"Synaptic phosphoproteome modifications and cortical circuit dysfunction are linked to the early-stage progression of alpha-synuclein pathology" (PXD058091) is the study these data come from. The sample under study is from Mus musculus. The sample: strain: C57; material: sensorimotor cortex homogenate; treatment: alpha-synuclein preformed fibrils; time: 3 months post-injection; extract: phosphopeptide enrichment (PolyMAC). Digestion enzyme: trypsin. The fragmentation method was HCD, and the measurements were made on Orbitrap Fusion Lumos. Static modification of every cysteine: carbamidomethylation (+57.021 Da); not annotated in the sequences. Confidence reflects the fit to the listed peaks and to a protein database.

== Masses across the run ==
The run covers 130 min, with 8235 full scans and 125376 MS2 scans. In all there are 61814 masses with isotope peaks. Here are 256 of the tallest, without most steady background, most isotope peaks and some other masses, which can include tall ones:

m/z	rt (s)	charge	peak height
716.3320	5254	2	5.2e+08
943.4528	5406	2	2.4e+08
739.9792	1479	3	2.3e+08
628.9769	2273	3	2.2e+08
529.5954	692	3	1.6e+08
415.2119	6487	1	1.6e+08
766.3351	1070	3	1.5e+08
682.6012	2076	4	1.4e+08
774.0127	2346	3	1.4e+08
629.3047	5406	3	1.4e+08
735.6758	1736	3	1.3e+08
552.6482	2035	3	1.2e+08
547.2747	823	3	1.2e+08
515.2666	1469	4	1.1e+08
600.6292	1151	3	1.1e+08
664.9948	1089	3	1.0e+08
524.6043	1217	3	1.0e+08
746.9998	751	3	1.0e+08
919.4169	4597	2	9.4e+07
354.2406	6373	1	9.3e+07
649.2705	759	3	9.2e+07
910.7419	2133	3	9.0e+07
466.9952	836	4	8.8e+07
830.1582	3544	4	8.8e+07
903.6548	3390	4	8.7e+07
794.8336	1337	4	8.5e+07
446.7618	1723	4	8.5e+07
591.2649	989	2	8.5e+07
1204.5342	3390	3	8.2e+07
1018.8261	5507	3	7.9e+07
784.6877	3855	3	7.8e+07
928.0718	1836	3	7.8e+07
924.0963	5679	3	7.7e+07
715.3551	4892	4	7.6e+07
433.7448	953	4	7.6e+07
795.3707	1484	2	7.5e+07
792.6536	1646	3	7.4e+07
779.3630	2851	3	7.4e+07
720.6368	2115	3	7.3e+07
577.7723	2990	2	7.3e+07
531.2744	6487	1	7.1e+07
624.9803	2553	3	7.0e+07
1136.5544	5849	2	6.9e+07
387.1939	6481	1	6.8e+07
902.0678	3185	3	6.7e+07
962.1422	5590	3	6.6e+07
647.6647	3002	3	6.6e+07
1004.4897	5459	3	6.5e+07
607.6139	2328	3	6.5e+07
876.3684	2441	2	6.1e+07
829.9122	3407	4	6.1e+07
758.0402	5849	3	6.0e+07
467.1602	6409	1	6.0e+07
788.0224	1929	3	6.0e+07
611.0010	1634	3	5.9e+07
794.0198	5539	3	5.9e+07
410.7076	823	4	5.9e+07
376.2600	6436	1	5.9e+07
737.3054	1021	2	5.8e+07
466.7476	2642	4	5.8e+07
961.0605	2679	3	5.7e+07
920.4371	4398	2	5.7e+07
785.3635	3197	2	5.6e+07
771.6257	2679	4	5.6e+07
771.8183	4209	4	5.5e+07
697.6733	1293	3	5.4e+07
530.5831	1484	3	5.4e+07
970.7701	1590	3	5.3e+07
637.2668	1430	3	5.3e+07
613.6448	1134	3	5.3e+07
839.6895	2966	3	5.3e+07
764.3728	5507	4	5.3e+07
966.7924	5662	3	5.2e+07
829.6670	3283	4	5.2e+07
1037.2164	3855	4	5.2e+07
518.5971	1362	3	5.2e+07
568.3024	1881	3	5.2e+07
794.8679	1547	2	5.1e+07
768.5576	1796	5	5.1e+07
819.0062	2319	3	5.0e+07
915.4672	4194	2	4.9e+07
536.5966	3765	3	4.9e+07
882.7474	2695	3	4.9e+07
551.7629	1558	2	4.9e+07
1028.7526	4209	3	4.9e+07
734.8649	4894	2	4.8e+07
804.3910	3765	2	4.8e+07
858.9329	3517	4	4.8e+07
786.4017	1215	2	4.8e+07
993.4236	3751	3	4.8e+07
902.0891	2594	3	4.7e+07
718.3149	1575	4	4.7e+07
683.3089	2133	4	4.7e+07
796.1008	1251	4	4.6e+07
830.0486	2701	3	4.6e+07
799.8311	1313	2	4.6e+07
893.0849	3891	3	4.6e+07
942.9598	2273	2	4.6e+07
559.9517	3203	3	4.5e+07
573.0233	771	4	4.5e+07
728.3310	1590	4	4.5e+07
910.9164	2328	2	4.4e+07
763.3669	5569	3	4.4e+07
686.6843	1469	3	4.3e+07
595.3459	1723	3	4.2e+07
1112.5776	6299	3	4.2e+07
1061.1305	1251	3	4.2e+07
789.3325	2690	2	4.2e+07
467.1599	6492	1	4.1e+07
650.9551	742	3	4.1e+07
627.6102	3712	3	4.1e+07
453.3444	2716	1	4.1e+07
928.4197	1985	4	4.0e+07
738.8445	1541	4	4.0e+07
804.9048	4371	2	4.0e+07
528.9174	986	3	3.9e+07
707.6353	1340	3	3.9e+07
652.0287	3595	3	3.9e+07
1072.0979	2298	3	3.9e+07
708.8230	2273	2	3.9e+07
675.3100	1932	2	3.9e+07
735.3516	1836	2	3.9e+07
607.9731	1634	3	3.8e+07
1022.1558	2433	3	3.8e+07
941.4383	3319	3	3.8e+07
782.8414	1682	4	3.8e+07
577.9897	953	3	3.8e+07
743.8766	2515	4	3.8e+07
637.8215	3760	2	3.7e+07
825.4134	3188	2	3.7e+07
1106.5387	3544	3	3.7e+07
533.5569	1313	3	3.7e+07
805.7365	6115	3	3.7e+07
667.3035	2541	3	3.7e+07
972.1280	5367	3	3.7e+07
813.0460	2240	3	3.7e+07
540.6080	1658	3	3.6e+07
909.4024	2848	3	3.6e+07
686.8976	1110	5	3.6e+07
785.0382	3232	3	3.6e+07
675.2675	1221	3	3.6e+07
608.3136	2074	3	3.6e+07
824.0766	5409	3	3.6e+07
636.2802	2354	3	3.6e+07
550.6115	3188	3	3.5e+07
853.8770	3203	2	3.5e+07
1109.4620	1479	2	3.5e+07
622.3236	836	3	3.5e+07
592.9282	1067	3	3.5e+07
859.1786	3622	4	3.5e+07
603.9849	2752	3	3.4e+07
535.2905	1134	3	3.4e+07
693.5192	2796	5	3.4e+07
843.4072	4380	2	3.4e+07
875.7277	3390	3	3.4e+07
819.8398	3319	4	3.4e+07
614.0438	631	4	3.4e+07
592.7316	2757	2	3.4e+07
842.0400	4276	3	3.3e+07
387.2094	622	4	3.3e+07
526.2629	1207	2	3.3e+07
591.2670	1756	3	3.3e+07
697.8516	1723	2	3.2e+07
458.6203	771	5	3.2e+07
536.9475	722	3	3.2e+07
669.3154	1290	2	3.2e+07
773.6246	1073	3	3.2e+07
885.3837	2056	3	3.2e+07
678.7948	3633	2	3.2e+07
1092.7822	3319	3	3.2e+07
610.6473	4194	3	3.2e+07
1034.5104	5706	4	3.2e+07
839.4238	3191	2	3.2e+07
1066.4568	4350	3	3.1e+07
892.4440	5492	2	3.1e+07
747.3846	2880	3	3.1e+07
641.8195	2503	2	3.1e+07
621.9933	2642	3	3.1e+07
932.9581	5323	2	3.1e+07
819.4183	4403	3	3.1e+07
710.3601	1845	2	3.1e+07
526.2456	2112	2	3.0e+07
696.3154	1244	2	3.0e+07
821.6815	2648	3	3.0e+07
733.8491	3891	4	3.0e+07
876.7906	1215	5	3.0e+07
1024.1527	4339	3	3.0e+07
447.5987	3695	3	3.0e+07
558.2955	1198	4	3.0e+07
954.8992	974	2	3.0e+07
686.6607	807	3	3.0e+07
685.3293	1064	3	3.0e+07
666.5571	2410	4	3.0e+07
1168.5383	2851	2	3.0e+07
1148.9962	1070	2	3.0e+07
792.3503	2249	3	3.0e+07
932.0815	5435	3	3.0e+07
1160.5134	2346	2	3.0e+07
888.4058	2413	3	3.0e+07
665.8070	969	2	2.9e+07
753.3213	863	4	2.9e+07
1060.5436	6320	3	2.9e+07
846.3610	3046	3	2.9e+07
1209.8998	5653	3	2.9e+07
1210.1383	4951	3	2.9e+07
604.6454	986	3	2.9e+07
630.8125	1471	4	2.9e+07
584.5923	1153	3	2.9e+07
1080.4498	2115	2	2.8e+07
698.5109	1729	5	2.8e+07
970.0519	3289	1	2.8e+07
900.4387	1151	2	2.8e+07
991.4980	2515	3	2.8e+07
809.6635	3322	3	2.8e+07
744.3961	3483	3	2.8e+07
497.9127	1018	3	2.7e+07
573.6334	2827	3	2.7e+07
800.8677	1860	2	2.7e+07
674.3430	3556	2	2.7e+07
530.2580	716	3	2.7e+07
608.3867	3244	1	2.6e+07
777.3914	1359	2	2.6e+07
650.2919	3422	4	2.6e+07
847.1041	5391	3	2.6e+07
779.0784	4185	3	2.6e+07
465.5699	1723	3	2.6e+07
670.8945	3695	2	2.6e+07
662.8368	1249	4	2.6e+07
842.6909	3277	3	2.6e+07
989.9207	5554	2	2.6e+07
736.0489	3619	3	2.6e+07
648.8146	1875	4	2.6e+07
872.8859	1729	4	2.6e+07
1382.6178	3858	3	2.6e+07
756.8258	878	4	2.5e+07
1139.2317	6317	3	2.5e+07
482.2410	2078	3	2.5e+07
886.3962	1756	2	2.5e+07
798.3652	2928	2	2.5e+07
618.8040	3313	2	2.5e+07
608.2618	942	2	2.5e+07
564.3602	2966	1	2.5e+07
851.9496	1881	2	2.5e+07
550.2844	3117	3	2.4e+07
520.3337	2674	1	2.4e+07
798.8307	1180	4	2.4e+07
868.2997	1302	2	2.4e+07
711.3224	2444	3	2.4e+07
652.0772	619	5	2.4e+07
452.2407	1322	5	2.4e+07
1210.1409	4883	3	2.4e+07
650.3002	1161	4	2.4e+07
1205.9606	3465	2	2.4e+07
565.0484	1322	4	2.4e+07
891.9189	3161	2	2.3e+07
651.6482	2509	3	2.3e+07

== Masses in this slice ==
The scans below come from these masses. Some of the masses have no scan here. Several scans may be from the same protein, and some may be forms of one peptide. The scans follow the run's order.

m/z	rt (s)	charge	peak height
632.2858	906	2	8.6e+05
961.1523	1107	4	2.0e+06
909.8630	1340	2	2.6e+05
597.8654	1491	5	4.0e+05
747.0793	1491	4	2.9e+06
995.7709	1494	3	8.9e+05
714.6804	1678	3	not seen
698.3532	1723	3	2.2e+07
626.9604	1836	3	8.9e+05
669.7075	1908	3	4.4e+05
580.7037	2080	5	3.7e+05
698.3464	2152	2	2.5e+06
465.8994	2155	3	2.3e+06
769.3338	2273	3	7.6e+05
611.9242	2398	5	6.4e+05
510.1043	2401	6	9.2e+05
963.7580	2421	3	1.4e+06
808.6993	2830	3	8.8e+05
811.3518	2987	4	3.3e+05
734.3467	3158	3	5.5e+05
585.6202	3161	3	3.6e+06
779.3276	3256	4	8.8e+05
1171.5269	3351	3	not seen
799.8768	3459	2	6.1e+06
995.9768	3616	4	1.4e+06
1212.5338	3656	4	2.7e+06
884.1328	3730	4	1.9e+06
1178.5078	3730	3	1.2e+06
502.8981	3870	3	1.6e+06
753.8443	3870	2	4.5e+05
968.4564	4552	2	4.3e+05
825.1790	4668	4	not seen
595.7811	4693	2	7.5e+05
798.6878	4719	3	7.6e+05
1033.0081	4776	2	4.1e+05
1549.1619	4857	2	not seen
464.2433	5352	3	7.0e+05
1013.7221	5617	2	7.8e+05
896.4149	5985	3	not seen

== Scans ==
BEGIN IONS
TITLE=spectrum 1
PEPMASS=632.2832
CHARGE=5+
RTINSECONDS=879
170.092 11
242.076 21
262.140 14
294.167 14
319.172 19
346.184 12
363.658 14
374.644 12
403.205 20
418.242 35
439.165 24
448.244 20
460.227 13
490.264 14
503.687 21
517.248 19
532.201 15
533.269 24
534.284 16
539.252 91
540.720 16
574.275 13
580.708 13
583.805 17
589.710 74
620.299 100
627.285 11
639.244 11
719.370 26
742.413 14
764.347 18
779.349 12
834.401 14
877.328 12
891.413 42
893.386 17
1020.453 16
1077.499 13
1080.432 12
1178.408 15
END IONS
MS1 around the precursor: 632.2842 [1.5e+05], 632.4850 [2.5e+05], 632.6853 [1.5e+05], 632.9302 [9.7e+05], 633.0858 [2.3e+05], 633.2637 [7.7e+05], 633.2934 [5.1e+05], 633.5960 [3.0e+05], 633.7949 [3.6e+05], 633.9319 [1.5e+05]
Possible identities:
1) RAHT(+79.97)PTPGIYM(+15.99)GRPTHSGGGGGGGGGGGGGGGGGGR (low)
2) RAHTPT(+79.97)PGIYM(+15.99)GRPTHSGGGGGGGGGGGGGGGGGGR (very low)
Localization is not certain.
Source protein: a variant or close relative of Transformer-2 protein homolog alpha (Tra2a, Q6PFR5), if the peptide is right
Peak annotations (top candidate):
346.184 → y4
363.658 → b6-H2O 2+
403.205 → y5
448.244 → b4-H3PO4
460.227 → y6
517.248 → y7
574.275 → y8

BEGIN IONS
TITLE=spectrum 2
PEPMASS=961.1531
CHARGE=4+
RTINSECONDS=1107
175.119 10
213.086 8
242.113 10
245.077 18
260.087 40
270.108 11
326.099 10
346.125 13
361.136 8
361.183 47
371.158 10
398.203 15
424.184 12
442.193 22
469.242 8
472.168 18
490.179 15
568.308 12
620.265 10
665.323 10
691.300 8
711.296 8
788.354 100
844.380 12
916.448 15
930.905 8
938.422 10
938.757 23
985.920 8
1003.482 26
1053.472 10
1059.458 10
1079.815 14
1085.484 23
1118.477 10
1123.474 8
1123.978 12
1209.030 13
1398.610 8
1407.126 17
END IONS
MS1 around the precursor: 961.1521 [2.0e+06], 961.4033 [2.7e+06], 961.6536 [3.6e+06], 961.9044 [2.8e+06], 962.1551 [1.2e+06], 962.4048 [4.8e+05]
Possible identities:
1) SGDETPGSEAPGDKAVEEQGDDQDS(+79.97)EKSKPAGSDGER (fairly high)
Source protein: Heterogeneous nuclear ribonucleoprotein U-like protein 2 (Hnrnpul2, Q00PI9)
Peak annotations:
175.119 → y1
242.113 → PGS internal
245.077 → DE internal
260.087 → b3
270.108 → PGD internal
346.125 → DET internal
361.183 → y3
371.158 → PGSE internal
398.203 → PGDK internal
442.193 → PGSEA internal
469.242 → PGDKA internal
472.168 → b5-H2O
490.179 → b5
568.308 → PGDKAV internal
620.265 → y6
665.323 → y13-H3PO4 2+
691.300 → y7
788.354 → y8
844.380 → y16-H3PO4 2+
916.448 → y9
1003.482 → y10
1123.474 → y21-H3PO4 2+
1123.978 → y21-H3PO4 2+ iso1
1407.126 → y27-H3PO4 2+

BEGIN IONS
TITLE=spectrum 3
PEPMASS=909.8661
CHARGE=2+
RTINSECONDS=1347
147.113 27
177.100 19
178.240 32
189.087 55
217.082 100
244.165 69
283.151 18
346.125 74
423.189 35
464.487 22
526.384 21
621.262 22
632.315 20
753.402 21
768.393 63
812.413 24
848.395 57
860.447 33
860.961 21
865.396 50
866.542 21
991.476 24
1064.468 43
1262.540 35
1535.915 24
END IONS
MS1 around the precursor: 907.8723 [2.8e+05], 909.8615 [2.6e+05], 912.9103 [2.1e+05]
Possible identities:
1) SEEIS(+79.97)ESESEETSAPK (high)
Source protein: Atrophin-1 (Atn1, O35126)
Peak annotations:
147.113 → y1
189.087 → a2
217.082 → b2
244.165 → y2
346.125 → b3
632.315 → y6
848.395 → y8
1064.468 → y10
1262.540 → y12-H3PO4

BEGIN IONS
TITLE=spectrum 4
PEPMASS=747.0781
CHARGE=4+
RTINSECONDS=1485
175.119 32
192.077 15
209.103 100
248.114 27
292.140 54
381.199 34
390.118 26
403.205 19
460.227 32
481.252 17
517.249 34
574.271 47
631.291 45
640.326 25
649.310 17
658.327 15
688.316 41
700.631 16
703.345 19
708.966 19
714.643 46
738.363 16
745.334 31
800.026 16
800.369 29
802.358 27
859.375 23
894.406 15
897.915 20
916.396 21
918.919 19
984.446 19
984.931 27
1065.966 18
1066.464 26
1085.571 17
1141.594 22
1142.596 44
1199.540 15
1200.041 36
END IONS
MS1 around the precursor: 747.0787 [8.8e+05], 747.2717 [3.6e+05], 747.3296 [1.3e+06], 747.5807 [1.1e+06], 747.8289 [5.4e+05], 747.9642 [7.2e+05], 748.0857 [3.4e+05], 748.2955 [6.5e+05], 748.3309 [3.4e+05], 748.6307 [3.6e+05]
Possible identities:
1) AHT(+79.97)PTPGIYMGRPTHSGGGGGGGGGGGGGGGGGGR (high)
Source protein: a variant or close relative of Transformer-2 protein homolog alpha (Tra2a, Q6PFR5)
Peak annotations:
175.119 → y1
209.103 → b2
292.140 → b3-H3PO4
390.118 → b3
403.205 → y5
460.227 → y6
517.249 → y7
574.271 → y8
631.291 → y9
688.316 → y10
745.334 → y11
800.026 → y30 3+
802.358 → y12
859.375 → y13
916.396 → y14
918.919 → y25 2+
984.446 → y26 2+
1065.966 → y27 2+
1066.464 → y27 2+ iso1
1199.540 → y30 2+
1200.041 → y30 2+ iso1

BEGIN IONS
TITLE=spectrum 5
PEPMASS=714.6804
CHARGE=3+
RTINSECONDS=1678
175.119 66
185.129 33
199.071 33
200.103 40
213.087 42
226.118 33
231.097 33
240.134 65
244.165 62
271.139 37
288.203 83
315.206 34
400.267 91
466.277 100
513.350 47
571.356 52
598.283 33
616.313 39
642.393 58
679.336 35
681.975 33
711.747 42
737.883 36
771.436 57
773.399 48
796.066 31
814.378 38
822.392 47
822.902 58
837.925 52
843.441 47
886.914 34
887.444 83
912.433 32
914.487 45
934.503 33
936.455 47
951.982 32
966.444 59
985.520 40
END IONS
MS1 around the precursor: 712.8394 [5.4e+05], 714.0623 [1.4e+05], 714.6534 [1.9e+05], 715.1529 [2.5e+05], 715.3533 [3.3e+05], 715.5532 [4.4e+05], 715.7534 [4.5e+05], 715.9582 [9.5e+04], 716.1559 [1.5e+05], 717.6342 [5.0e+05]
Possible identities:
1) AAGAVEAVCTGHTGKVS(+79.97)PPPR (medium)
2) AAGAVEAVCTGHT(+79.97)GKVSPPPR (very low)
3) AAGAVEAVCT(+79.97)GHTGKVSPPPR (very low)
Localization is not certain.
Source protein: Serine/threonine-protein phosphatase 6 regulatory subunit 2 (Ppp6r2, Q8R3Q2)
Peak annotations (top candidate):
175.119 → y1
200.103 → b3
271.139 → b4
466.277 → y4
598.283 → y11-NH3 2+
737.883 → y14-H3PO4 2+
773.399 → y15-H3PO4 2+
822.392 → y15 2+
837.925 → y16-H3PO4 2+
886.914 → y16 2+
887.444 → y17-H3PO4 2+
912.433 → b10-H2O
936.455 → y17 2+

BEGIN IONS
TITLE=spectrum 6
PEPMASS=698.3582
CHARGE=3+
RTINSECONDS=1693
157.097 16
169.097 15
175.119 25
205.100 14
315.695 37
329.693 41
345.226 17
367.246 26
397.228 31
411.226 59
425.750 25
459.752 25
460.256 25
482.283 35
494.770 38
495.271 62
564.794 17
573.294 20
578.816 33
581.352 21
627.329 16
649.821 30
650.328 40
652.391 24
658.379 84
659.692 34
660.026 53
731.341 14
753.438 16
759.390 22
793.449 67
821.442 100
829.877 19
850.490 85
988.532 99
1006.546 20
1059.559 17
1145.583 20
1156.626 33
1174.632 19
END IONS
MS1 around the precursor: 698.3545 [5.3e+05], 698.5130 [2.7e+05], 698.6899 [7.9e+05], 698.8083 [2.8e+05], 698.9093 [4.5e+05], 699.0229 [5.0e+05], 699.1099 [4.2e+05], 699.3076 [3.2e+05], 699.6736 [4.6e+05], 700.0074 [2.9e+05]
Possible identities:
1) PIRPGHYPASS(+79.97)PTAVHAVR (fairly high)
Source protein: Kinesin heavy chain isoform 5C (Kif5c, P28738)
Peak annotations:
169.097 → PA internal
175.119 → y1
329.693 → b6 2+
345.226 → y3
367.246 → b3
411.226 → b7 2+
425.750 → y8 2+
459.752 → b8 2+
460.256 → y9-H3PO4 2+
482.283 → y4
495.271 → b9 2+
573.294 → b11-H3PO4 2+
581.352 → y5
652.391 → y6
658.379 → b6
753.438 → y7
793.449 → a7
821.442 → b7
850.490 → y8
1006.546 → y10-H3PO4
1145.583 → b11-H3PO4
1174.632 → y12-H3PO4

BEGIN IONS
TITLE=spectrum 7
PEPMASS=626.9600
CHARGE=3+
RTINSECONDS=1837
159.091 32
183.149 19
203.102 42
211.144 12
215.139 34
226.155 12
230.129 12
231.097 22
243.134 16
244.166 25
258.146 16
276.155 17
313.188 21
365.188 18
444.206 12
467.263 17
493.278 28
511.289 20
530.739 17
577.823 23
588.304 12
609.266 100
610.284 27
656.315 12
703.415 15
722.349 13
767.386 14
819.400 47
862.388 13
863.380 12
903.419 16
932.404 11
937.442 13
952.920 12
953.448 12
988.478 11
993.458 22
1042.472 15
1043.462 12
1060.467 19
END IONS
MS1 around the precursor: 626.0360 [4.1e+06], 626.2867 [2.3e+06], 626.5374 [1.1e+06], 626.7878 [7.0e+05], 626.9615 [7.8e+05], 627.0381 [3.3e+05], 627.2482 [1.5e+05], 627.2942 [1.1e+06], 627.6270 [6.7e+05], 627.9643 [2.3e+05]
Possible identities:
1) TEKNHFESSPLPTS(+79.97)PK (high)
Source protein: Potassium voltage-gated channel subfamily B member 1 (Kcnb1, Q03717)
Peak annotations:
183.149 → PL-CO internal
203.102 → a2
211.144 → PL internal
226.155 → y2-H2O
231.097 → b2
244.166 → y2
258.146 → EK internal
313.188 → y3-H3PO4
511.289 → y5-H3PO4
530.739 → b9 2+
609.266 → y5
722.349 → y6
819.400 → y7
993.458 → y9
1060.467 → b9

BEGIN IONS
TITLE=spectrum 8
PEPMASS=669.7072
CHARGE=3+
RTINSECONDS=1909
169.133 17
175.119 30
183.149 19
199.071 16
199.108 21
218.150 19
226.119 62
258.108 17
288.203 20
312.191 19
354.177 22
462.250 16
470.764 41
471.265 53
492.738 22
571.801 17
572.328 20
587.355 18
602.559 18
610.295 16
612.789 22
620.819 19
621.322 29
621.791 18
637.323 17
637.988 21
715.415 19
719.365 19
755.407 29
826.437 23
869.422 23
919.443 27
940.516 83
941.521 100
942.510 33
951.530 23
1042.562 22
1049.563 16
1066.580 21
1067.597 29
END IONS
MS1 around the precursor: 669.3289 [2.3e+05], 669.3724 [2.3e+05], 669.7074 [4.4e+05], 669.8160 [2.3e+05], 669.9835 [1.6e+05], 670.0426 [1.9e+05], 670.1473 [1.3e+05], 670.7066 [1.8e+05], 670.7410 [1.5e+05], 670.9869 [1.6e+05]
Possible identities:
1) LKEQGQAPITPQQGQALAK as its M+1 isotope (fairly high)
Source protein: Rho-related GTP-binding protein RhoG (Rhog, P84096)
Peak annotations:
218.150 → y2
312.191 → PIT internal
354.177 → PQQ internal
462.250 → y9-NH3 2+
470.764 → y9 2+
471.265 → y9 2+ iso1
587.355 → y6
610.295 → PQQGQA internal
715.415 → y7
755.407 → b7
826.437 → y8-NH3
940.516 → y9
941.521 → y9 iso1
1049.563 → b10-NH3
1066.580 → b10

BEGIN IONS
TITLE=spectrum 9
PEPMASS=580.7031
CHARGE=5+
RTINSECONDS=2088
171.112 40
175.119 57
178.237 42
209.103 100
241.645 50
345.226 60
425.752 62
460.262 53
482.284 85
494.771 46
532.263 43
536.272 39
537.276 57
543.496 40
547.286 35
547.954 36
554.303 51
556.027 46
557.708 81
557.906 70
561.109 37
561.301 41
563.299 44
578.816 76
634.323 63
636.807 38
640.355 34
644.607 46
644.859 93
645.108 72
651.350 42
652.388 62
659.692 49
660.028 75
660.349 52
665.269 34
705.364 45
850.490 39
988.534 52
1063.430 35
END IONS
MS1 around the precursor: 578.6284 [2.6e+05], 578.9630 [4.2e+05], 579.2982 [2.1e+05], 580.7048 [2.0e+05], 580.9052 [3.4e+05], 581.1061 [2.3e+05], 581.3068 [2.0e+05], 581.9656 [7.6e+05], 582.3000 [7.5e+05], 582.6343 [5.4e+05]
Relative to scan 6, the neutral mass is about 806.43 Da heavier. Shared peaks include scan 6's y1, y3, y4, y6, y8 and y8 2+.
Possible identities:
1) AHSAQIAKPIRPGHYPASS(+79.97)PTAVHAVR (medium)
2) AHSAQIAKPIRPGHY(+79.97)PASSPTAVHAVR (very low)
Localization is not certain.
Source protein: Kinesin heavy chain isoform 5C (Kif5c, P28738), if the peptide is right
Peak annotations (top candidate):
175.119 → y1
209.103 → b2
241.645 → y4 2+
345.226 → y3
425.752 → y8 2+
460.262 → y9-H3PO4 2+
482.284 → y4
561.109 → p-H3PO4 5+
636.807 → y12 2+
652.388 → y6
850.490 → y8

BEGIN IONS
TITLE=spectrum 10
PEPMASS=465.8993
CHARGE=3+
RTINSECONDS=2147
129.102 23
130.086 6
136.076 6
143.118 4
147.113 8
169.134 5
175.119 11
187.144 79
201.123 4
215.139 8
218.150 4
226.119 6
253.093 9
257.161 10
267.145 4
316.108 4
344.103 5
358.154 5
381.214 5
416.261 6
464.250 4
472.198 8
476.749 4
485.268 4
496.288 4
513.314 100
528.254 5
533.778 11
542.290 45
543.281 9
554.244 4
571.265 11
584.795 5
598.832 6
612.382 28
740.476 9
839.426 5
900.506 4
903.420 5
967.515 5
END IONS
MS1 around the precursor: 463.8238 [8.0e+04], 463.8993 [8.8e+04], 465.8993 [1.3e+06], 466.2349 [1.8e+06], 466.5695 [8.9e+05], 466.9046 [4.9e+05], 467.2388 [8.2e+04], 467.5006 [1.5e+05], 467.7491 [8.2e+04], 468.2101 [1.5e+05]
Possible identities:
1) TLNS(+79.97)CKVPQIR (high)
Source protein: Ras-specific guanine nucleotide-releasing factor 2 (Rasgrf2, P70392)
Peak annotations:
175.119 → y1
187.144 → a2
215.139 → b2
226.119 → PQ internal
257.161 → y4 2+
416.261 → y3
485.268 → y8-H3PO4 2+
496.288 → y4-NH3
513.314 → y4
542.290 → y9-H3PO4 2+
598.832 → y10-H3PO4 2+
612.382 → y5
740.476 → y6
900.506 → y7

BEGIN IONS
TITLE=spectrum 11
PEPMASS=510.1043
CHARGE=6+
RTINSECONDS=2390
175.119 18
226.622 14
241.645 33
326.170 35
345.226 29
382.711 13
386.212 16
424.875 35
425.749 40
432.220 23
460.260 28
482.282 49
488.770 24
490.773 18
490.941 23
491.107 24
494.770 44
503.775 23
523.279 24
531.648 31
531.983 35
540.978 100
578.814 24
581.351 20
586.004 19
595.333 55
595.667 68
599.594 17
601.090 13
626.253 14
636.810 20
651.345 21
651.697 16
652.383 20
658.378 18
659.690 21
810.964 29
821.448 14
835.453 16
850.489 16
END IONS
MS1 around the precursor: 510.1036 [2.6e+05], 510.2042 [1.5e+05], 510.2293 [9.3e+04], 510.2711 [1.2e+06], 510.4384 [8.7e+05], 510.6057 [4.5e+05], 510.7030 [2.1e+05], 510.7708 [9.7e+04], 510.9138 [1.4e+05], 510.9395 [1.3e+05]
Against scan 6, the neutral mass is about 962.53 Da heavier. Recurring here: that scan's y1, y3, y4, y5, y6, y8 and y8 2+. Shifted by that mass, divided by the ion's charge: that scan's b6 2+ to 810.964 (b15 2+ here).
Possible identities:
1) RAHSAQIAKPIRPGHYPASS(+79.97)PTAVHAVR (fairly high)
Source protein: Kinesin heavy chain isoform 5C (Kif5c, P28738)
Peak annotations:
175.119 → y1
226.622 → b4 2+
241.645 → y4 2+
326.170 → b6 2+
345.226 → y3
382.711 → b7 2+
424.875 → y12 3+
425.749 → y8 2+
460.260 → y9-H3PO4 2+
482.282 → y4
503.775 → y10-H3PO4 2+
523.279 → b5
540.978 → b15 3+
581.351 → y5
595.333 → b16 3+
595.667 → b16 3+ iso1
636.810 → y12 2+
652.383 → y6
658.378 → PIRPGH internal
810.964 → b15 2+
835.453 → b8
850.489 → y8

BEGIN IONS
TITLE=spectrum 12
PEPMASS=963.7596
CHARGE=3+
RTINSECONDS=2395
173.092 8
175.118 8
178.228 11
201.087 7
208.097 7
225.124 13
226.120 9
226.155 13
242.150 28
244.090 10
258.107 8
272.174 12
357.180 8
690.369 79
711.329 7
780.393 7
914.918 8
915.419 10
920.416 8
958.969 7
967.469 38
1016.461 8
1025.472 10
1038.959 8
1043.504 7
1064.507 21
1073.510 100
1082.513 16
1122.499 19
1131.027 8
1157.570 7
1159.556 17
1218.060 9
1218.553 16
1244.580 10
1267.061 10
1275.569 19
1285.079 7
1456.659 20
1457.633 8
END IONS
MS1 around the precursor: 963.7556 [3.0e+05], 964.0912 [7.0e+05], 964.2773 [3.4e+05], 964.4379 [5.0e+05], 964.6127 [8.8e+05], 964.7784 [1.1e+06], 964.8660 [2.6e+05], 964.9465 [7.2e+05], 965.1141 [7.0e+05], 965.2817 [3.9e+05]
Possible identities:
1) LQDSSDPDTGSEEEVSSRLS(+79.97)PPHSPR (medium)
2) LQDSSDPDTGSEEEVSS(+79.97)RLSPPHSPR (very low)
3) LQDSSDPDTGSEEEVS(+79.97)SRLSPPHSPR (very low)
Localization is not certain.
Source protein: Rho guanine nucleotide exchange factor 2 (Arhgef2, Q60875)
Peak annotations (top candidate):
175.118 → y1
225.124 → b2-NH3
242.150 → b2
272.174 → y2
357.180 → b3
690.369 → y6
780.393 → y14-H3PO4 2+
967.469 → y18-H3PO4 2+
1016.461 → y18 2+
1073.510 → y20-H3PO4 2+
1122.499 → y20 2+
1131.027 → y21-H3PO4 2+
1218.060 → y23-H3PO4 2+
1218.553 → y23-H3PO4 2+ iso1
1267.061 → y23 2+
1275.569 → y24-H3PO4 2+

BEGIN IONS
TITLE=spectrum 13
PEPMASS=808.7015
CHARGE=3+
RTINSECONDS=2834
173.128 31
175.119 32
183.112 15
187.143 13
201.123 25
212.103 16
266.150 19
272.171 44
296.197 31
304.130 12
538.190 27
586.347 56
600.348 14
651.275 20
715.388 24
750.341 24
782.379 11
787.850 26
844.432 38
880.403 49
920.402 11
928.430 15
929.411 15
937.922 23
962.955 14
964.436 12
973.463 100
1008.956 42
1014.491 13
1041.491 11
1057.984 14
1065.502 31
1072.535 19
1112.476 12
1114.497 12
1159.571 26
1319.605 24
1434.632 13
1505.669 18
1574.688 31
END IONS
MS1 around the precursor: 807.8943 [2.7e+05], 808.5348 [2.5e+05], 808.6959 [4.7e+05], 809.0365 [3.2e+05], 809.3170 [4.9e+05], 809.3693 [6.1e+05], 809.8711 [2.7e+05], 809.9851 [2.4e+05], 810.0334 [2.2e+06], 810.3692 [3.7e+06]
Possible identities:
1) T(+79.97)ACKHLWKCSVEHHTFFR (fairly high)
Source protein: Band 4.1-like protein 4A (Epb41l4a, P52963)
Peak annotations:
175.119 → y1
844.432 → y6
973.463 → y7
1072.535 → y8
1159.571 → y9
1319.605 → y10
1434.632 → b11-NH3

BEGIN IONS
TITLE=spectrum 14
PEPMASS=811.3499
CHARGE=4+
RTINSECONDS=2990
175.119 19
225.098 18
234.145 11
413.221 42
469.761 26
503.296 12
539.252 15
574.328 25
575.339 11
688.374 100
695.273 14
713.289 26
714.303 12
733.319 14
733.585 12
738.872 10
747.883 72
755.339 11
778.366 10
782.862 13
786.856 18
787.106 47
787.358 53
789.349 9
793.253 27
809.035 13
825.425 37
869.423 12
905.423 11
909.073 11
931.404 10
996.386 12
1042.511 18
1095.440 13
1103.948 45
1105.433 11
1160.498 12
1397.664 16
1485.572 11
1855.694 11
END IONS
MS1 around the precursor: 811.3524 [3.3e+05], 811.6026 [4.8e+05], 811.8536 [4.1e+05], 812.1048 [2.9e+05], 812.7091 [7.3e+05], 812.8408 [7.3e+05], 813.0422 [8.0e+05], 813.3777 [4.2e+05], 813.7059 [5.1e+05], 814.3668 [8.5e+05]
Possible identities:
1) KS(+79.97)HSANDSEEFFREDDSGADLHNATNLR (very low)
2) KSHS(+79.97)ANDSEEFFREDDSGADLHNATNLR (very low)
3) KSHSANDS(+79.97)EEFFREDDSGADLHNATNLR (very low)
4) KSHSANDSEEFFREDDS(+79.97)GADLHNATNLR (very low)
Localization is not certain.
Source protein: Uncharacterized protein KIAA0930 homolog (Q3UE31)
Peak annotations (top candidate):
175.119 → y1
225.098 → HS internal
413.221 → y7 2+
469.761 → y8 2+
503.296 → y4
574.328 → y5
688.374 → y6
786.856 → p-H3PO4 4+
787.106 → p-H3PO4 4+ iso1
787.358 → p-H3PO4 4+ iso2
825.425 → y7
1095.440 → b19 2+
1103.948 → b20-H3PO4 2+
1160.498 → b21-H3PO4 2+

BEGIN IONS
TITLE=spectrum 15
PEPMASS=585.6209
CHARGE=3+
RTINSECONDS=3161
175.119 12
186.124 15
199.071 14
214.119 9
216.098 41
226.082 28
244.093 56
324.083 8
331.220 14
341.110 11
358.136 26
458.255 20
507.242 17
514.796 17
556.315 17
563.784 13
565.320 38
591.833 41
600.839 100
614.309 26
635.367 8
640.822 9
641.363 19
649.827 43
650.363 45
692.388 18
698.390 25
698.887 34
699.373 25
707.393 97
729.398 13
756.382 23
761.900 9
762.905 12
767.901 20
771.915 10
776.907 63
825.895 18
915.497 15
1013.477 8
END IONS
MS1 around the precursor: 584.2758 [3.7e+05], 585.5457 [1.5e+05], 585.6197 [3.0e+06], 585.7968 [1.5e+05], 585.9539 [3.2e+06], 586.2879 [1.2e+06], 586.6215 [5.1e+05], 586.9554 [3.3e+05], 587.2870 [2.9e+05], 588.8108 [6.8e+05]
Possible identities:
1) NENVATLSVSS(+79.97)LERR (low)
2) NENVATLSVS(+79.97)SLERR (very low)
3) NENVATLS(+79.97)VSSLERR (very low)
Localization is not certain.
Source protein: Adhesion G protein-coupled receptor B1 (Adgrb1, Q3UHD1)
Peak annotations (top candidate):
175.119 → y1
186.124 → NV-CO internal
214.119 → NV internal
216.098 → a2
226.082 → b2-H2O
244.093 → b2
331.220 → y2
341.110 → b3-NH3
358.136 → b3
458.255 → y8-H3PO4 2+
507.242 → y8 2+
514.796 → y9-H3PO4 2+
556.315 → y4-NH3
563.784 → y9 2+
565.320 → y10-H3PO4 2+
600.839 → y11-H3PO4 2+
614.309 → y10 2+
640.822 → y11-H2O 2+
649.827 → y11 2+
707.393 → y13-H3PO4 2+
729.398 → y6-H3PO4
756.382 → y13 2+
771.915 → y14-H3PO4 2+
915.497 → y8-H3PO4
1013.477 → y8

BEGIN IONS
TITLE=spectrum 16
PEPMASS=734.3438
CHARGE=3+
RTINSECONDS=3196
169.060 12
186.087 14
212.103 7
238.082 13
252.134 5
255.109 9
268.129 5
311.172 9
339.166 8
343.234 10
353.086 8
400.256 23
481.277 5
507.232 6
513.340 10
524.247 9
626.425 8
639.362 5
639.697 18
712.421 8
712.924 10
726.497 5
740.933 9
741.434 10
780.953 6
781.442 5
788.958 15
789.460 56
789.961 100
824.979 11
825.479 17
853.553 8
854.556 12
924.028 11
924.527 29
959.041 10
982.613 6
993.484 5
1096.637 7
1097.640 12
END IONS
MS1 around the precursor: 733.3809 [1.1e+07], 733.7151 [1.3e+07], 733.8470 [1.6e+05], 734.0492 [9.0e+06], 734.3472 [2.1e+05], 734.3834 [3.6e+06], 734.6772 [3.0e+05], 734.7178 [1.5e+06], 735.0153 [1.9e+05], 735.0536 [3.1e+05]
Possible identities:
1) SLSPSPDSSTAADPPT(+79.97)PPQLR (very low)
2) SLSPS(+79.97)PDSSTAADPPTPPQLR (very low)
3) SLS(+79.97)PSPDSSTAADPPTPPQLR (very low)
Localization is not certain.
Source protein: Pleckstrin homology domain containing, family A member 5 (Plekha5, E9Q6H8), if the peptide is right
Peak annotations (top candidate): none made

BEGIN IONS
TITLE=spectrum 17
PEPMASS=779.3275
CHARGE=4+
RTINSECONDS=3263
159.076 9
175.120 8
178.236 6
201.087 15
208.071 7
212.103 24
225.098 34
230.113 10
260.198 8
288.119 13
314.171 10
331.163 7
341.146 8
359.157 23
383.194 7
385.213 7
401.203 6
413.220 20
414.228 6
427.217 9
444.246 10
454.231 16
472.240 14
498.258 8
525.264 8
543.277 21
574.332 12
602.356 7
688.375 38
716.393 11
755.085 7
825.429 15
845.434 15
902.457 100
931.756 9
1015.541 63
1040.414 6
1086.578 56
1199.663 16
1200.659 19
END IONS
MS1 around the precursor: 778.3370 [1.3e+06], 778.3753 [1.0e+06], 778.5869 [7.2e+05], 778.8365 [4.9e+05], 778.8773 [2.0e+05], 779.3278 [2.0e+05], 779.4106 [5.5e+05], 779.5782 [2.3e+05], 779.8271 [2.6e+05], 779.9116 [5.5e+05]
Possible identities:
1) SHS(+79.97)ANDSEEFFREDDSGADLHNATNLR (low)
2) SHSANDS(+79.97)EEFFREDDSGADLHNATNLR (very low)
3) SHSANDSEEFFREDDS(+79.97)GADLHNATNLR (very low)
Localization is not certain.
Source protein: Uncharacterized protein KIAA0930 homolog (Q3UE31), if the peptide is right
Peak annotations (top candidate):
175.120 → y1
225.098 → b2
413.220 → y7 2+
574.332 → y5
688.375 → y6
825.429 → y7
Another precursor seems to contribute: ASAELALGENNEVLK (2+), giving b2 159.076, b3 230.113, y2 260.198, b4 359.157, b5 472.240, b6 543.277, y5 602.356, y6 716.393, y7 845.434, y8 902.457, y9 1015.541, y10 1086.578, y11 1199.663

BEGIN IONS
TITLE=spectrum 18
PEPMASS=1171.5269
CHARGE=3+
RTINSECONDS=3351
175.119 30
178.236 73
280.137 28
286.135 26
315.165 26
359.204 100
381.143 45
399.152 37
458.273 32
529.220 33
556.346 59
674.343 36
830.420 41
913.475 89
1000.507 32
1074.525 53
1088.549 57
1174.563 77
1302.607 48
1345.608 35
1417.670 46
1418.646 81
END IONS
Possible identities:
1) SSLGDPTS(+79.97)PSQLGCGAGSDLKDGASSSPAASEVPSR (low)
2) SSLGDPTSPSQLGCGAGS(+79.97)DLKDGASSSPAASEVPSR (very low)
3) SSLGDPTSPS(+79.97)QLGCGAGSDLKDGASSSPAASEVPSR (very low)
4) S(+79.97)SLGDPTSPSQLGCGAGSDLKDGASSSPAASEVPSR (very low)
Localization is not certain.
Source protein: Ubiquitin carboxyl-terminal hydrolase MINDY-2 (Mindy2, Q6PDI6), if the peptide is right
Peak annotations (top candidate):
175.119 → y1
359.204 → y3
458.273 → y4
674.343 → y6
913.475 → y9
1000.507 → y10
1174.563 → y12
1302.607 → y14
1417.670 → y15

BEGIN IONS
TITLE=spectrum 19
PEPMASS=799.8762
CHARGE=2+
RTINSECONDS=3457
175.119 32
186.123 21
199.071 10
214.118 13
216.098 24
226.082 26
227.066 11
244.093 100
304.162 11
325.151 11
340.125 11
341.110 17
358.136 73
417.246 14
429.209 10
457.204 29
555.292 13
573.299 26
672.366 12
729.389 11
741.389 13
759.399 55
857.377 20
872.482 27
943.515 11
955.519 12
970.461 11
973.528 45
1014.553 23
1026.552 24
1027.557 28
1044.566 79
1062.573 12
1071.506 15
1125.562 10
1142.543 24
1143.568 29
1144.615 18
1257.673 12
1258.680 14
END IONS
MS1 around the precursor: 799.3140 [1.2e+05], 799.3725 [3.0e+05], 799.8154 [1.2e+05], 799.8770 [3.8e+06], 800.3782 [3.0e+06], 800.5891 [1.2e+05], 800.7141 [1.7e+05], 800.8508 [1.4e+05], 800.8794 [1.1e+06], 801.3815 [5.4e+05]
Possible identities:
1) NENVATLSVSS(+79.97)LER (low)
2) NENVATLSVS(+79.97)SLER (very low)
Localization is not certain.
Source protein: Adhesion G protein-coupled receptor B1 (Adgrb1, Q3UHD1)
Peak annotations (top candidate):
175.119 → y1
186.123 → NV-CO internal
214.118 → NV internal
216.098 → a2
226.082 → b2-H2O
227.066 → b2-NH3
244.093 → b2
304.162 → y2
340.125 → b3-H2O
341.110 → b3-NH3
358.136 → b3
417.246 → y3
429.209 → a4
457.204 → b4
573.299 → y5-H3PO4
672.366 → y6-H3PO4
759.399 → y7-H3PO4
857.377 → y7
872.482 → y8-H3PO4
970.461 → y8
973.528 → y9-H3PO4
1044.566 → y10-H3PO4
1071.506 → y9
1142.543 → y10
1257.673 → y12-H3PO4
1258.680 → y12-H3PO4 iso1

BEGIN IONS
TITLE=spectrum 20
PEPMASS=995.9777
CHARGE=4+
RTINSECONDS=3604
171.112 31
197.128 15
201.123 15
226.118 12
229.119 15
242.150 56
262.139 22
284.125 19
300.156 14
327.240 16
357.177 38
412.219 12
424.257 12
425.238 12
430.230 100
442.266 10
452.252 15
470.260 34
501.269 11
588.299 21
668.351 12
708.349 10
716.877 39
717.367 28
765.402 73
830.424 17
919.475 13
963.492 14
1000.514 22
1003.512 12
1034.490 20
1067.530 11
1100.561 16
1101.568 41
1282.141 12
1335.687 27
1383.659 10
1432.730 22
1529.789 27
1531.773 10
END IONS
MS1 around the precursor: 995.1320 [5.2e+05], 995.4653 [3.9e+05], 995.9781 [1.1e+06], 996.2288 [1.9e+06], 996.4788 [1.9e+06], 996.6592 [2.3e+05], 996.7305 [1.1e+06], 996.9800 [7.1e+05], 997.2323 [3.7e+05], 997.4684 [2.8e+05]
Possible identities:
1) IGALDLTNSSSSSSPTTTTHSPAAS(+79.97)PPPHTAVLESAPADK (low)
2) IGALDLTNSSSSSSPTTTTHS(+79.97)PAASPPPHTAVLESAPADK (very low)
Localization is not certain.
Source protein: Ras-specific guanine nucleotide-releasing factor 2 (Rasgrf2, P70392), if the peptide is right
Peak annotations (top candidate):
171.112 → b2
201.123 → LD-CO internal
229.119 → LD internal
242.150 → b3
262.139 → y2
284.125 → PAD internal
300.156 → ALD internal
357.177 → GALD internal
412.219 → y4-H2O
430.230 → y4
442.266 → a5
452.252 → b5-H2O
470.260 → b5
501.269 → y5
588.299 → y6
668.351 → y13 2+
716.877 → y14 2+
765.402 → y15 2+
830.424 → y8
919.475 → y19-H3PO4 2+
1000.514 → y10
1101.568 → y11
1282.141 → y26-H3PO4 2+
1335.687 → y13
1432.730 → y14
1529.789 → y15

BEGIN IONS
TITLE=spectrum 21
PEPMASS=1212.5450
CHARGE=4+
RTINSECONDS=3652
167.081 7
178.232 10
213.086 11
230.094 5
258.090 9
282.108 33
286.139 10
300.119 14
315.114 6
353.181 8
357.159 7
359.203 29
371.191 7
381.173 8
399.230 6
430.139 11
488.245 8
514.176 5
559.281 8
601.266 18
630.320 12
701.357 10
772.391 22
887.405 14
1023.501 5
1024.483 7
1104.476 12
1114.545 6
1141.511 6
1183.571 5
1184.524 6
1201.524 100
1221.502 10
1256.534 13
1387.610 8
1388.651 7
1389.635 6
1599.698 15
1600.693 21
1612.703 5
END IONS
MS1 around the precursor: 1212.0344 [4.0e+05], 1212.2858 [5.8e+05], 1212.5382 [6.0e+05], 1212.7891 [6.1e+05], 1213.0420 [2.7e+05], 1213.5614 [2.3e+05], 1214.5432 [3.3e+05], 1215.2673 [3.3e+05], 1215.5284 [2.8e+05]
Possible identities: unassigned

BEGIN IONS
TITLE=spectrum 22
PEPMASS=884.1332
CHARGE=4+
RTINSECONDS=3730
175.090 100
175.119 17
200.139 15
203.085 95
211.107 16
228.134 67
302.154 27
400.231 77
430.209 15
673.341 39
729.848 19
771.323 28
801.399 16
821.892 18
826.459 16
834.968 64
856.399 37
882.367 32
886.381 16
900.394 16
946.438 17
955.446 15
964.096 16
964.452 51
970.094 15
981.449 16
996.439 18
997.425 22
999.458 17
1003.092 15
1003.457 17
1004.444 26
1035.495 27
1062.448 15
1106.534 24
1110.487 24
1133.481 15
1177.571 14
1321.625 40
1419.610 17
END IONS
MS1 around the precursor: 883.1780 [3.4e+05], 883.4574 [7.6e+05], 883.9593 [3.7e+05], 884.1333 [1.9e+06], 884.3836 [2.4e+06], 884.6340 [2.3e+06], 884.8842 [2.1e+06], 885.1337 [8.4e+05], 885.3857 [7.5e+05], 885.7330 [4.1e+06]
Possible identities:
1) AMVQVSDQTMHSIPTS(+79.97)PSHGSAAAYQGFS(+79.97)PQR (medium)
2) AMVQVSDQTMHSIPT(+79.97)SPSHGSAAAYQGFS(+79.97)PQR (very low)
Localization is not certain.
Source protein: Pleckstrin homology domain containing, family A member 5 (Plekha5, E9Q6H8)
Peak annotations (top candidate):
175.090 → a2
175.119 → y1
200.139 → VQ-CO internal
203.085 → b2
228.134 → VQ internal
302.154 → b3
400.231 → y3
430.209 → b4
673.341 → y6-H3PO4
729.848 → y14-H3PO4 2+
771.323 → y6
801.399 → y7-H3PO4
821.892 → y16-H3PO4 2+
882.367 → y7-NH3
964.452 → y8-H3PO4
1004.444 → y19-H3PO4 2+
1035.495 → y9-H3PO4
1062.448 → y8
1106.534 → y10-H3PO4
1133.481 → y9
1177.571 → y11-H3PO4
1321.625 → y13-H3PO4
1419.610 → y13

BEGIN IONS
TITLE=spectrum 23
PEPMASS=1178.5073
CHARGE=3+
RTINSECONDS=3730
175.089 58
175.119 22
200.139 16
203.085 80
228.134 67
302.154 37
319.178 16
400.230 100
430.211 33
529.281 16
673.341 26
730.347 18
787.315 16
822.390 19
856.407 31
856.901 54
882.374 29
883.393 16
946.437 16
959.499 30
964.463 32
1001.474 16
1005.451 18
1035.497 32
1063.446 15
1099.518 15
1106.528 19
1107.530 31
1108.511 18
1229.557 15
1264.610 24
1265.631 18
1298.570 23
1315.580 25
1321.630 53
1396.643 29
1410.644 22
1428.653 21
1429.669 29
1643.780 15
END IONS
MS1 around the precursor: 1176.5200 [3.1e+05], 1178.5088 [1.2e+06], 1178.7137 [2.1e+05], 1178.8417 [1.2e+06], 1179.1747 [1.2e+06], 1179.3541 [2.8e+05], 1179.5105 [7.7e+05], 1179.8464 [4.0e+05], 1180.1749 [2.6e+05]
Possible identities:
1) AMVQVSDQTMHSIPTS(+79.97)PSHGSAAAYQGFS(+79.97)PQR (low)
2) AMVQVSDQTMHSIPTSPS(+79.97)HGSAAAYQGFS(+79.97)PQR (very low)
3) AMVQVSDQTMHSIPT(+79.97)SPSHGSAAAYQGFS(+79.97)PQR (very low)
Localization is not certain.
Source protein: Pleckstrin homology domain containing, family A member 5 (Plekha5, E9Q6H8)
Peak annotations (top candidate):
175.089 → a2
175.119 → y1
200.139 → VQ-CO internal
203.085 → b2
228.134 → VQ internal
302.154 → b3
400.230 → y3
430.211 → b4
529.281 → b5
673.341 → y6-H3PO4
964.463 → y8-H3PO4
1035.497 → y9-H3PO4
1106.528 → y10-H3PO4
1264.610 → y12-H3PO4
1315.580 → b12
1321.630 → y13-H3PO4
1410.644 → b13-H2O
1428.653 → b13

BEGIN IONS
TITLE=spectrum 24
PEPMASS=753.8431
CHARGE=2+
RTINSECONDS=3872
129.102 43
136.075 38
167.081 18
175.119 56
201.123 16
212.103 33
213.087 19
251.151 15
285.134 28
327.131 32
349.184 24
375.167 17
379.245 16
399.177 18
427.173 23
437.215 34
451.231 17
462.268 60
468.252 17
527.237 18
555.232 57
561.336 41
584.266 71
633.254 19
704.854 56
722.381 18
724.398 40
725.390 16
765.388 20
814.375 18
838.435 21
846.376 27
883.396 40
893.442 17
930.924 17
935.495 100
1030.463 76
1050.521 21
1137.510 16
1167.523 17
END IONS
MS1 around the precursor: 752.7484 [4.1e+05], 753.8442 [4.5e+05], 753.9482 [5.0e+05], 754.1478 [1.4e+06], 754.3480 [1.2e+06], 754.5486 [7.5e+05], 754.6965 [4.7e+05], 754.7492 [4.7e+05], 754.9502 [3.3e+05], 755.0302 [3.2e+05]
Possible identities:
1) KLHFS(+79.97)VYDFDR (high)
Source protein: Synaptotagmin-3 (Syt3, O35681) (or a close relative)
Peak annotations:
136.075 → Imm-Y
175.119 → y1
379.245 → b3
399.177 → y6-NH3 2+
437.215 → y3
584.266 → y9-H3PO4 2+
633.254 → y9 2+
704.854 → p-H3PO4 2+
814.375 → y6
883.396 → y7-H3PO4
1030.463 → y8-H3PO4
1167.523 → y9-H3PO4

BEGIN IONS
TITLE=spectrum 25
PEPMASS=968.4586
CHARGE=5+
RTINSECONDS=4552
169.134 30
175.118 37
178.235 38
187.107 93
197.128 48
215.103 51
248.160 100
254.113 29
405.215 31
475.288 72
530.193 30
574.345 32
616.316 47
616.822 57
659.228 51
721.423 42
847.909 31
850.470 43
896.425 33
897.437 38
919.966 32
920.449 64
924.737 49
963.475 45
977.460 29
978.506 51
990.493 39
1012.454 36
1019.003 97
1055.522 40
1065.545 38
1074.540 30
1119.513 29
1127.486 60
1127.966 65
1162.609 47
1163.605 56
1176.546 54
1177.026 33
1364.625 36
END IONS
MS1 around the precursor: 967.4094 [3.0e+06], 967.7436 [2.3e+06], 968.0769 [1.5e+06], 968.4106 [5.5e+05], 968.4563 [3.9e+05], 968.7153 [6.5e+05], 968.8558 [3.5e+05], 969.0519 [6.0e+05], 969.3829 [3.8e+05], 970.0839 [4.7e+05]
Possible identities: no confident match

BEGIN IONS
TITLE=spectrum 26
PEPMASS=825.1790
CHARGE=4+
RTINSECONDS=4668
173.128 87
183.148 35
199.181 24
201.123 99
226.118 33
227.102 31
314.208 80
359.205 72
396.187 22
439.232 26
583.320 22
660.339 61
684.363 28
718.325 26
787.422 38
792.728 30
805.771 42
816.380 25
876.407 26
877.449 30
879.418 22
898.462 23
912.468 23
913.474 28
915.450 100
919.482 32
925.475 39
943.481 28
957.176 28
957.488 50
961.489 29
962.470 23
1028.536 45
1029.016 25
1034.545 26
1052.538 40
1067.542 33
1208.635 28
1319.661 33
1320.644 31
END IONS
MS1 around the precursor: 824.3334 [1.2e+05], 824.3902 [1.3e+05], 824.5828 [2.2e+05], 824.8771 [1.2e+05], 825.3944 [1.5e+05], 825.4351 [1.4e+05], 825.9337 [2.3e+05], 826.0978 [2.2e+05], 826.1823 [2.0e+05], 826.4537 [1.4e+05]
Possible identities:
1) SLILTSTS(+79.97)PTLPRPHSPLPGHLGSSPLDSPR (low)
2) SLILTS(+79.97)TSPTLPRPHSPLPGHLGSSPLDSPR (very low)
3) SLILTST(+79.97)SPTLPRPHSPLPGHLGSSPLDSPR (very low)
4) SLILT(+79.97)STSPTLPRPHSPLPGHLGSSPLDSPR (very low)
Localization is not certain.
Source protein: Microtubule-associated serine/threonine-protein kinase 1 (Mast1, Q9R1L5), if the peptide is right
Peak annotations (top candidate):
173.128 → a2
201.123 → b2
314.208 → b3
359.205 → y3
660.339 → y13 2+
684.363 → y6
805.771 → y23 3+
877.449 → y17 2+
915.450 → y9
962.470 → b9-H2O
1028.536 → y10
1052.538 → y20 2+
1319.661 → y13

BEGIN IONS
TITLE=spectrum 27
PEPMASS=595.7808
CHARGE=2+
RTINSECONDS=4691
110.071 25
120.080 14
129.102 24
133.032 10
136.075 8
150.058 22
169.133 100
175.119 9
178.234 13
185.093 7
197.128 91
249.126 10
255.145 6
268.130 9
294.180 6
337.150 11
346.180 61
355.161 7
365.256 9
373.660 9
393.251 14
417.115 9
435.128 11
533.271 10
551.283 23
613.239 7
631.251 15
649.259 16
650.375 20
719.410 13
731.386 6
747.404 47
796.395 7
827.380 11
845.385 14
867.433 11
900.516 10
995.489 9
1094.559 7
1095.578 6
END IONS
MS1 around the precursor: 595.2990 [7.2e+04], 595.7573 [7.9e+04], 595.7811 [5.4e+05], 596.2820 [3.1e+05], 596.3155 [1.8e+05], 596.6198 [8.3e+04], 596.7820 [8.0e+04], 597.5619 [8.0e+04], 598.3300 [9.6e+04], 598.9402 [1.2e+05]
Possible identities:
1) SPTS(+79.97)PVPVPVM (medium)
2) SPT(+79.97)SPVPVPVM (very low)
3) S(+79.97)PTSPVPVPVM (very low)
Localization is not certain.
Source protein: Protein kinase C gamma type (Prkcg, P63318)
Peak annotations (top candidate):
150.058 → y1
185.093 → b2
249.126 → y2
268.130 → b3-H2O
294.180 → PVP internal
346.180 → y3
355.161 → b4-H3PO4
393.251 → PVPV internal
435.128 → b4-H2O
551.283 → b6-H3PO4
631.251 → b6-H2O
649.259 → b6
747.404 → b8-H3PO4
827.380 → b8-H2O
845.385 → b8

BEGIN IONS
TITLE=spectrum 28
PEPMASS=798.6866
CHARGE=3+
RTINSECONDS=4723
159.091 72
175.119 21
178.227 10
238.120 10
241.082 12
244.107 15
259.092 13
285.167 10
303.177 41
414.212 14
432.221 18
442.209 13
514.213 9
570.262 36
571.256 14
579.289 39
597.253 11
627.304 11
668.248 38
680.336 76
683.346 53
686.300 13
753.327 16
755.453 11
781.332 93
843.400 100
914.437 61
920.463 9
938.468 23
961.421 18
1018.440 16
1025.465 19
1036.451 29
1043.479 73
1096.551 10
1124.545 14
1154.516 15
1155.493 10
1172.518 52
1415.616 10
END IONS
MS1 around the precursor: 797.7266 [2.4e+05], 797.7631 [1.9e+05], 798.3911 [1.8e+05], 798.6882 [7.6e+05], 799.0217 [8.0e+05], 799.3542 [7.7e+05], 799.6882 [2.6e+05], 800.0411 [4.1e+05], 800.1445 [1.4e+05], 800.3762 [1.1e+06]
Possible identities:
1) RQS(+79.97)TDLPTGWEEAYTFEGAR (medium)
2) RQST(+79.97)DLPTGWEEAYTFEGAR (very low)
Localization is not certain.
Source protein: Pleckstrin homology domain containing, family A member 5 (Plekha5, E9Q6H8)
Peak annotations (top candidate):
159.091 → Imm-W
175.119 → y1
241.082 → EE-H2O internal
244.107 → GW internal
259.092 → EE internal
285.167 → b2
303.177 → y3
414.212 → y4-H2O
432.221 → y4
442.209 → PTGW internal
570.262 → b5-H3PO4
579.289 → y5
627.304 → b11-H3PO4 2+
680.336 → y6
683.346 → b6-H3PO4
753.327 → a6
781.332 → b6
843.400 → y7
914.437 → y8
938.468 → b9-H3PO4
961.421 → b8-H2O
1018.440 → b9-H2O
1025.465 → y9-H2O
1036.451 → b9
1043.479 → y9
1124.545 → b10-H3PO4
1154.516 → y10-H2O
1155.493 → y10-NH3
1172.518 → y10
1415.616 → y12

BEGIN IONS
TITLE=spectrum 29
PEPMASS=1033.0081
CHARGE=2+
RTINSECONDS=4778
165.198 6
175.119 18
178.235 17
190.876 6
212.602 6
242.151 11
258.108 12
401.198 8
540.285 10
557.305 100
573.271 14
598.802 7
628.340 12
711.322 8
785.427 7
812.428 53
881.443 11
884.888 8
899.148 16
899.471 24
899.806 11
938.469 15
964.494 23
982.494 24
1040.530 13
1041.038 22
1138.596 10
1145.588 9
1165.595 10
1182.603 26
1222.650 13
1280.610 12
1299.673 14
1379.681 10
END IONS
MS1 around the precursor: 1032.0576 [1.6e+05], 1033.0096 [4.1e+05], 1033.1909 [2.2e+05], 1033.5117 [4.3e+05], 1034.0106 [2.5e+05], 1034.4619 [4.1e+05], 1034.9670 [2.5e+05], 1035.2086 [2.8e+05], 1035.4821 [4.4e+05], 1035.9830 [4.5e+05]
Possible identities:
1) LAIQEMVSLTS(+79.97)PSAPPTSR (medium)
2) LAIQEMVSLT(+79.97)SPSAPPTSR (very low)
Localization is not certain.
Source protein: Liprin-alpha-2 (Ppfia2, Q8BSS9)
Peak annotations (top candidate):
175.119 → y1
242.151 → IQ internal
258.108 → QE internal
540.285 → y5-NH3
557.305 → y5
628.340 → y6
785.427 → b7
812.428 → y8
881.443 → y9-H3PO4
982.494 → y10-H3PO4
1182.603 → y12-H3PO4
1280.610 → y12
1379.681 → y13

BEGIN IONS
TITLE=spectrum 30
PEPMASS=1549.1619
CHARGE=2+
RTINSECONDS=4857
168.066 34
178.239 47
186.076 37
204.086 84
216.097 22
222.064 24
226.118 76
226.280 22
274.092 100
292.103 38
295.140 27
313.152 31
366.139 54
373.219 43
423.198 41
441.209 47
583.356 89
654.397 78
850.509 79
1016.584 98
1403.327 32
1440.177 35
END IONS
Possible identities:
1) EMAPQSQPQEELEMGS(+79.97)MPS(+79.97)PVAPLPTR (low)
2) EMAPQS(+79.97)QPQEELEMGSMPS(+79.97)PVAPLPTR (very low)
Localization is not certain.
Source protein: Potassium voltage-gated channel subfamily B member 1 (Kcnb1, Q03717), if the peptide is right
Peak annotations (top candidate):
295.140 → PQS-H2O internal
313.152 → PQS internal
373.219 → y3
441.209 → PQSQ internal
583.356 → y5
654.397 → y6
850.509 → y8
1016.584 → y10-H3PO4

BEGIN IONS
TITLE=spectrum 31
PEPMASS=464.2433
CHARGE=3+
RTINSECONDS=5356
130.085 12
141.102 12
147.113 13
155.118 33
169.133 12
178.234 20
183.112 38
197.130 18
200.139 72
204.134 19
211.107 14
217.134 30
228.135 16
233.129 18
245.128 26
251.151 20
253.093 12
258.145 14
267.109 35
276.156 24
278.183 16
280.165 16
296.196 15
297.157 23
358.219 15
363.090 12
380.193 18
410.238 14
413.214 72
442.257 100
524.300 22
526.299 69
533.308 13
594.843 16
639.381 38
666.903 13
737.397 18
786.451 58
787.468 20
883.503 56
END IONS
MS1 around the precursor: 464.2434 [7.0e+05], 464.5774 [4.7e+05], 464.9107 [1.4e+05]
Possible identities:
1) NLS(+79.97)LPFILHEK (high)
Source protein: Cationic amino acid transporter 2 (Slc7a2, P18581)
Peak annotations:
130.085 → y1-NH3
147.113 → y1
200.139 → a2
211.107 → b2-NH3
217.134 → PF-CO internal
228.135 → b2
245.128 → PF internal
251.151 → LH internal
258.145 → y2-H2O
267.109 → HE internal
276.156 → y2
297.157 → b3-H3PO4
380.193 → LHE internal
410.238 → b4-H3PO4
413.214 → y3
442.257 → y7 2+
526.299 → y4
533.308 → y9-H3PO4 2+
639.381 → y5
737.397 → PFILHE internal
786.451 → y6
883.503 → y7

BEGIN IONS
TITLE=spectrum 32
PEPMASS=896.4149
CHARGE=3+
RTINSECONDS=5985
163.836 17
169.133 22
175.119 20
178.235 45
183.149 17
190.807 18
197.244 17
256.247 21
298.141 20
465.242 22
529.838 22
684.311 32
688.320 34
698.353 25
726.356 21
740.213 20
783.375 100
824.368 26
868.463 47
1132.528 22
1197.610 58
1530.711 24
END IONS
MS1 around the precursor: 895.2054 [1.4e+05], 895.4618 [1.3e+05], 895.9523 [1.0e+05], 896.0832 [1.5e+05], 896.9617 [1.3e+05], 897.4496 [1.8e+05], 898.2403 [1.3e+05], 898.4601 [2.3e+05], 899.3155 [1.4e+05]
Possible identities: unassigned

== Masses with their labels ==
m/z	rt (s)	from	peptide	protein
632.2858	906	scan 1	RAHT(+79.97)PTPGIYM(+15.99)GRPTHSGGGGGGGGGGGGGGGGGGR (only a guess)	a variant or close relative of Tra2a, if the peptide is right
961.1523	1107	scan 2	SGDETPGSEAPGDKAVEEQGDDQDS(+79.97)EKSKPAGSDGER	Hnrnpul2
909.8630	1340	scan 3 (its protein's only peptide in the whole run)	SEEIS(+79.97)ESESEETSAPK	Atn1 (rests on one peptide)
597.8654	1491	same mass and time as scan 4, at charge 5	AHT(+79.97)PTPGIYMGRPTHSGGGGGGGGGGGGGGGGGGR	a variant or close relative of Tra2a
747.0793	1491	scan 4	AHT(+79.97)PTPGIYMGRPTHSGGGGGGGGGGGGGGGGGGR	a variant or close relative of Tra2a
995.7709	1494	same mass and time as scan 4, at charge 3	AHT(+79.97)PTPGIYMGRPTHSGGGGGGGGGGGGGGGGGGR	a variant or close relative of Tra2a
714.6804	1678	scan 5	AAGAVEAVCTGHTGKVS(+79.97)PPPR (site uncertain)	Ppp6r2
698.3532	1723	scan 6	PIRPGHYPASS(+79.97)PTAVHAVR	Kif5c
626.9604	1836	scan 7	TEKNHFESSPLPTS(+79.97)PK	Kcnb1
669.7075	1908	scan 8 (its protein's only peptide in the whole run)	LKEQGQAPITPQQGQALAK as its M+1 isotope	Rhog (rests on one peptide)
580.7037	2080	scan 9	AHSAQIAKPIRPGHYPASS(+79.97)PTAVHAVR (uncertain)	Kif5c, if the peptide is right
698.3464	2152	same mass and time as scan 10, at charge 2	TLNS(+79.97)CKVPQIR	Rasgrf2
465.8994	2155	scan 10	TLNS(+79.97)CKVPQIR	Rasgrf2
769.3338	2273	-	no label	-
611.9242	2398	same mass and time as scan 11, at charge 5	RAHSAQIAKPIRPGHYPASS(+79.97)PTAVHAVR	Kif5c
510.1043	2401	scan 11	RAHSAQIAKPIRPGHYPASS(+79.97)PTAVHAVR	Kif5c
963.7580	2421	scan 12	LQDSSDPDTGSEEEVSSRLS(+79.97)PPHSPR (site uncertain)	Arhgef2
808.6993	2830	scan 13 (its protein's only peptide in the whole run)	T(+79.97)ACKHLWKCSVEHHTFFR	Epb41l4a (rests on one peptide)
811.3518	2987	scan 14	KS(+79.97)HSANDSEEFFREDDSGADLHNATNLR (site uncertain)	Uncharacterized protein KIAA0930 homolog (Q3UE31)
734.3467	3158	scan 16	SLSPSPDSSTAADPPT(+79.97)PPQLR (only a guess)	Plekha5, if the peptide is right
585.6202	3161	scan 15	NENVATLSVSS(+79.97)LERR (site uncertain)	Adgrb1
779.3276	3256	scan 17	SHS(+79.97)ANDSEEFFREDDSGADLHNATNLR (only a guess)	Uncharacterized protein KIAA0930 homolog (Q3UE31), if the peptide is right
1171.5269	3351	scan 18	SSLGDPTS(+79.97)PSQLGCGAGSDLKDGASSSPAASEVPSR (only a guess)	Mindy2, if the peptide is right
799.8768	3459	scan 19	NENVATLSVSS(+79.97)LER (site uncertain)	Adgrb1
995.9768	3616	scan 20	IGALDLTNSSSSSSPTTTTHSPAAS(+79.97)PPPHTAVLESAPADK (uncertain)	Rasgrf2, if the peptide is right
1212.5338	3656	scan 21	no label	-
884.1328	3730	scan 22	AMVQVSDQTMHSIPTS(+79.97)PSHGSAAAYQGFS(+79.97)PQR (site uncertain)	Plekha5
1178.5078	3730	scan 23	AMVQVSDQTMHSIPTS(+79.97)PSHGSAAAYQGFS(+79.97)PQR (site uncertain)	Plekha5
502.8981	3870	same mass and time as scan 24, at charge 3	KLHFS(+79.97)VYDFDR	Syt3 (or a close relative)
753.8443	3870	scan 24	KLHFS(+79.97)VYDFDR	Syt3 (or a close relative)
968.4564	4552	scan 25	no label	-
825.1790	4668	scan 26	SLILTSTS(+79.97)PTLPRPHSPLPGHLGSSPLDSPR (uncertain)	Mast1, if the peptide is right
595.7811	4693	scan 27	SPTS(+79.97)PVPVPVM (site uncertain)	Prkcg
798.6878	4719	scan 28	RQS(+79.97)TDLPTGWEEAYTFEGAR (site uncertain)	Plekha5
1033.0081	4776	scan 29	LAIQEMVSLTS(+79.97)PSAPPTSR (site uncertain)	Ppfia2
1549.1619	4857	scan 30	EMAPQSQPQEELEMGS(+79.97)MPS(+79.97)PVAPLPTR (uncertain)	Kcnb1, if the peptide is right
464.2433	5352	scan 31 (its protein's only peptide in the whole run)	NLS(+79.97)LPFILHEK	Slc7a2 (rests on one peptide)
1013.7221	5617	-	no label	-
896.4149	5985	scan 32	no label	-

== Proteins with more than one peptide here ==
- Scans 6 and 11: 2 peptides of Kinesin heavy chain isoform 5C (Kif5c, P28738). These scans cover residues 915-942 of its 956 residues. Scan 9 may belong here too.
- Scans 15 and 19: 2 peptides of Adhesion G protein-coupled receptor B1 (Adgrb1, Q3UHD1). These scans cover residues 1457-1471 of its 1582 residues.
- Scans 22, 23 and 28: 2 peptides of Pleckstrin homology domain containing, family A member 5 (Plekha5, E9Q6H8). These scans cover residues 54-73 and 535-566 of its 1269 residues. Scan 16 may belong here too.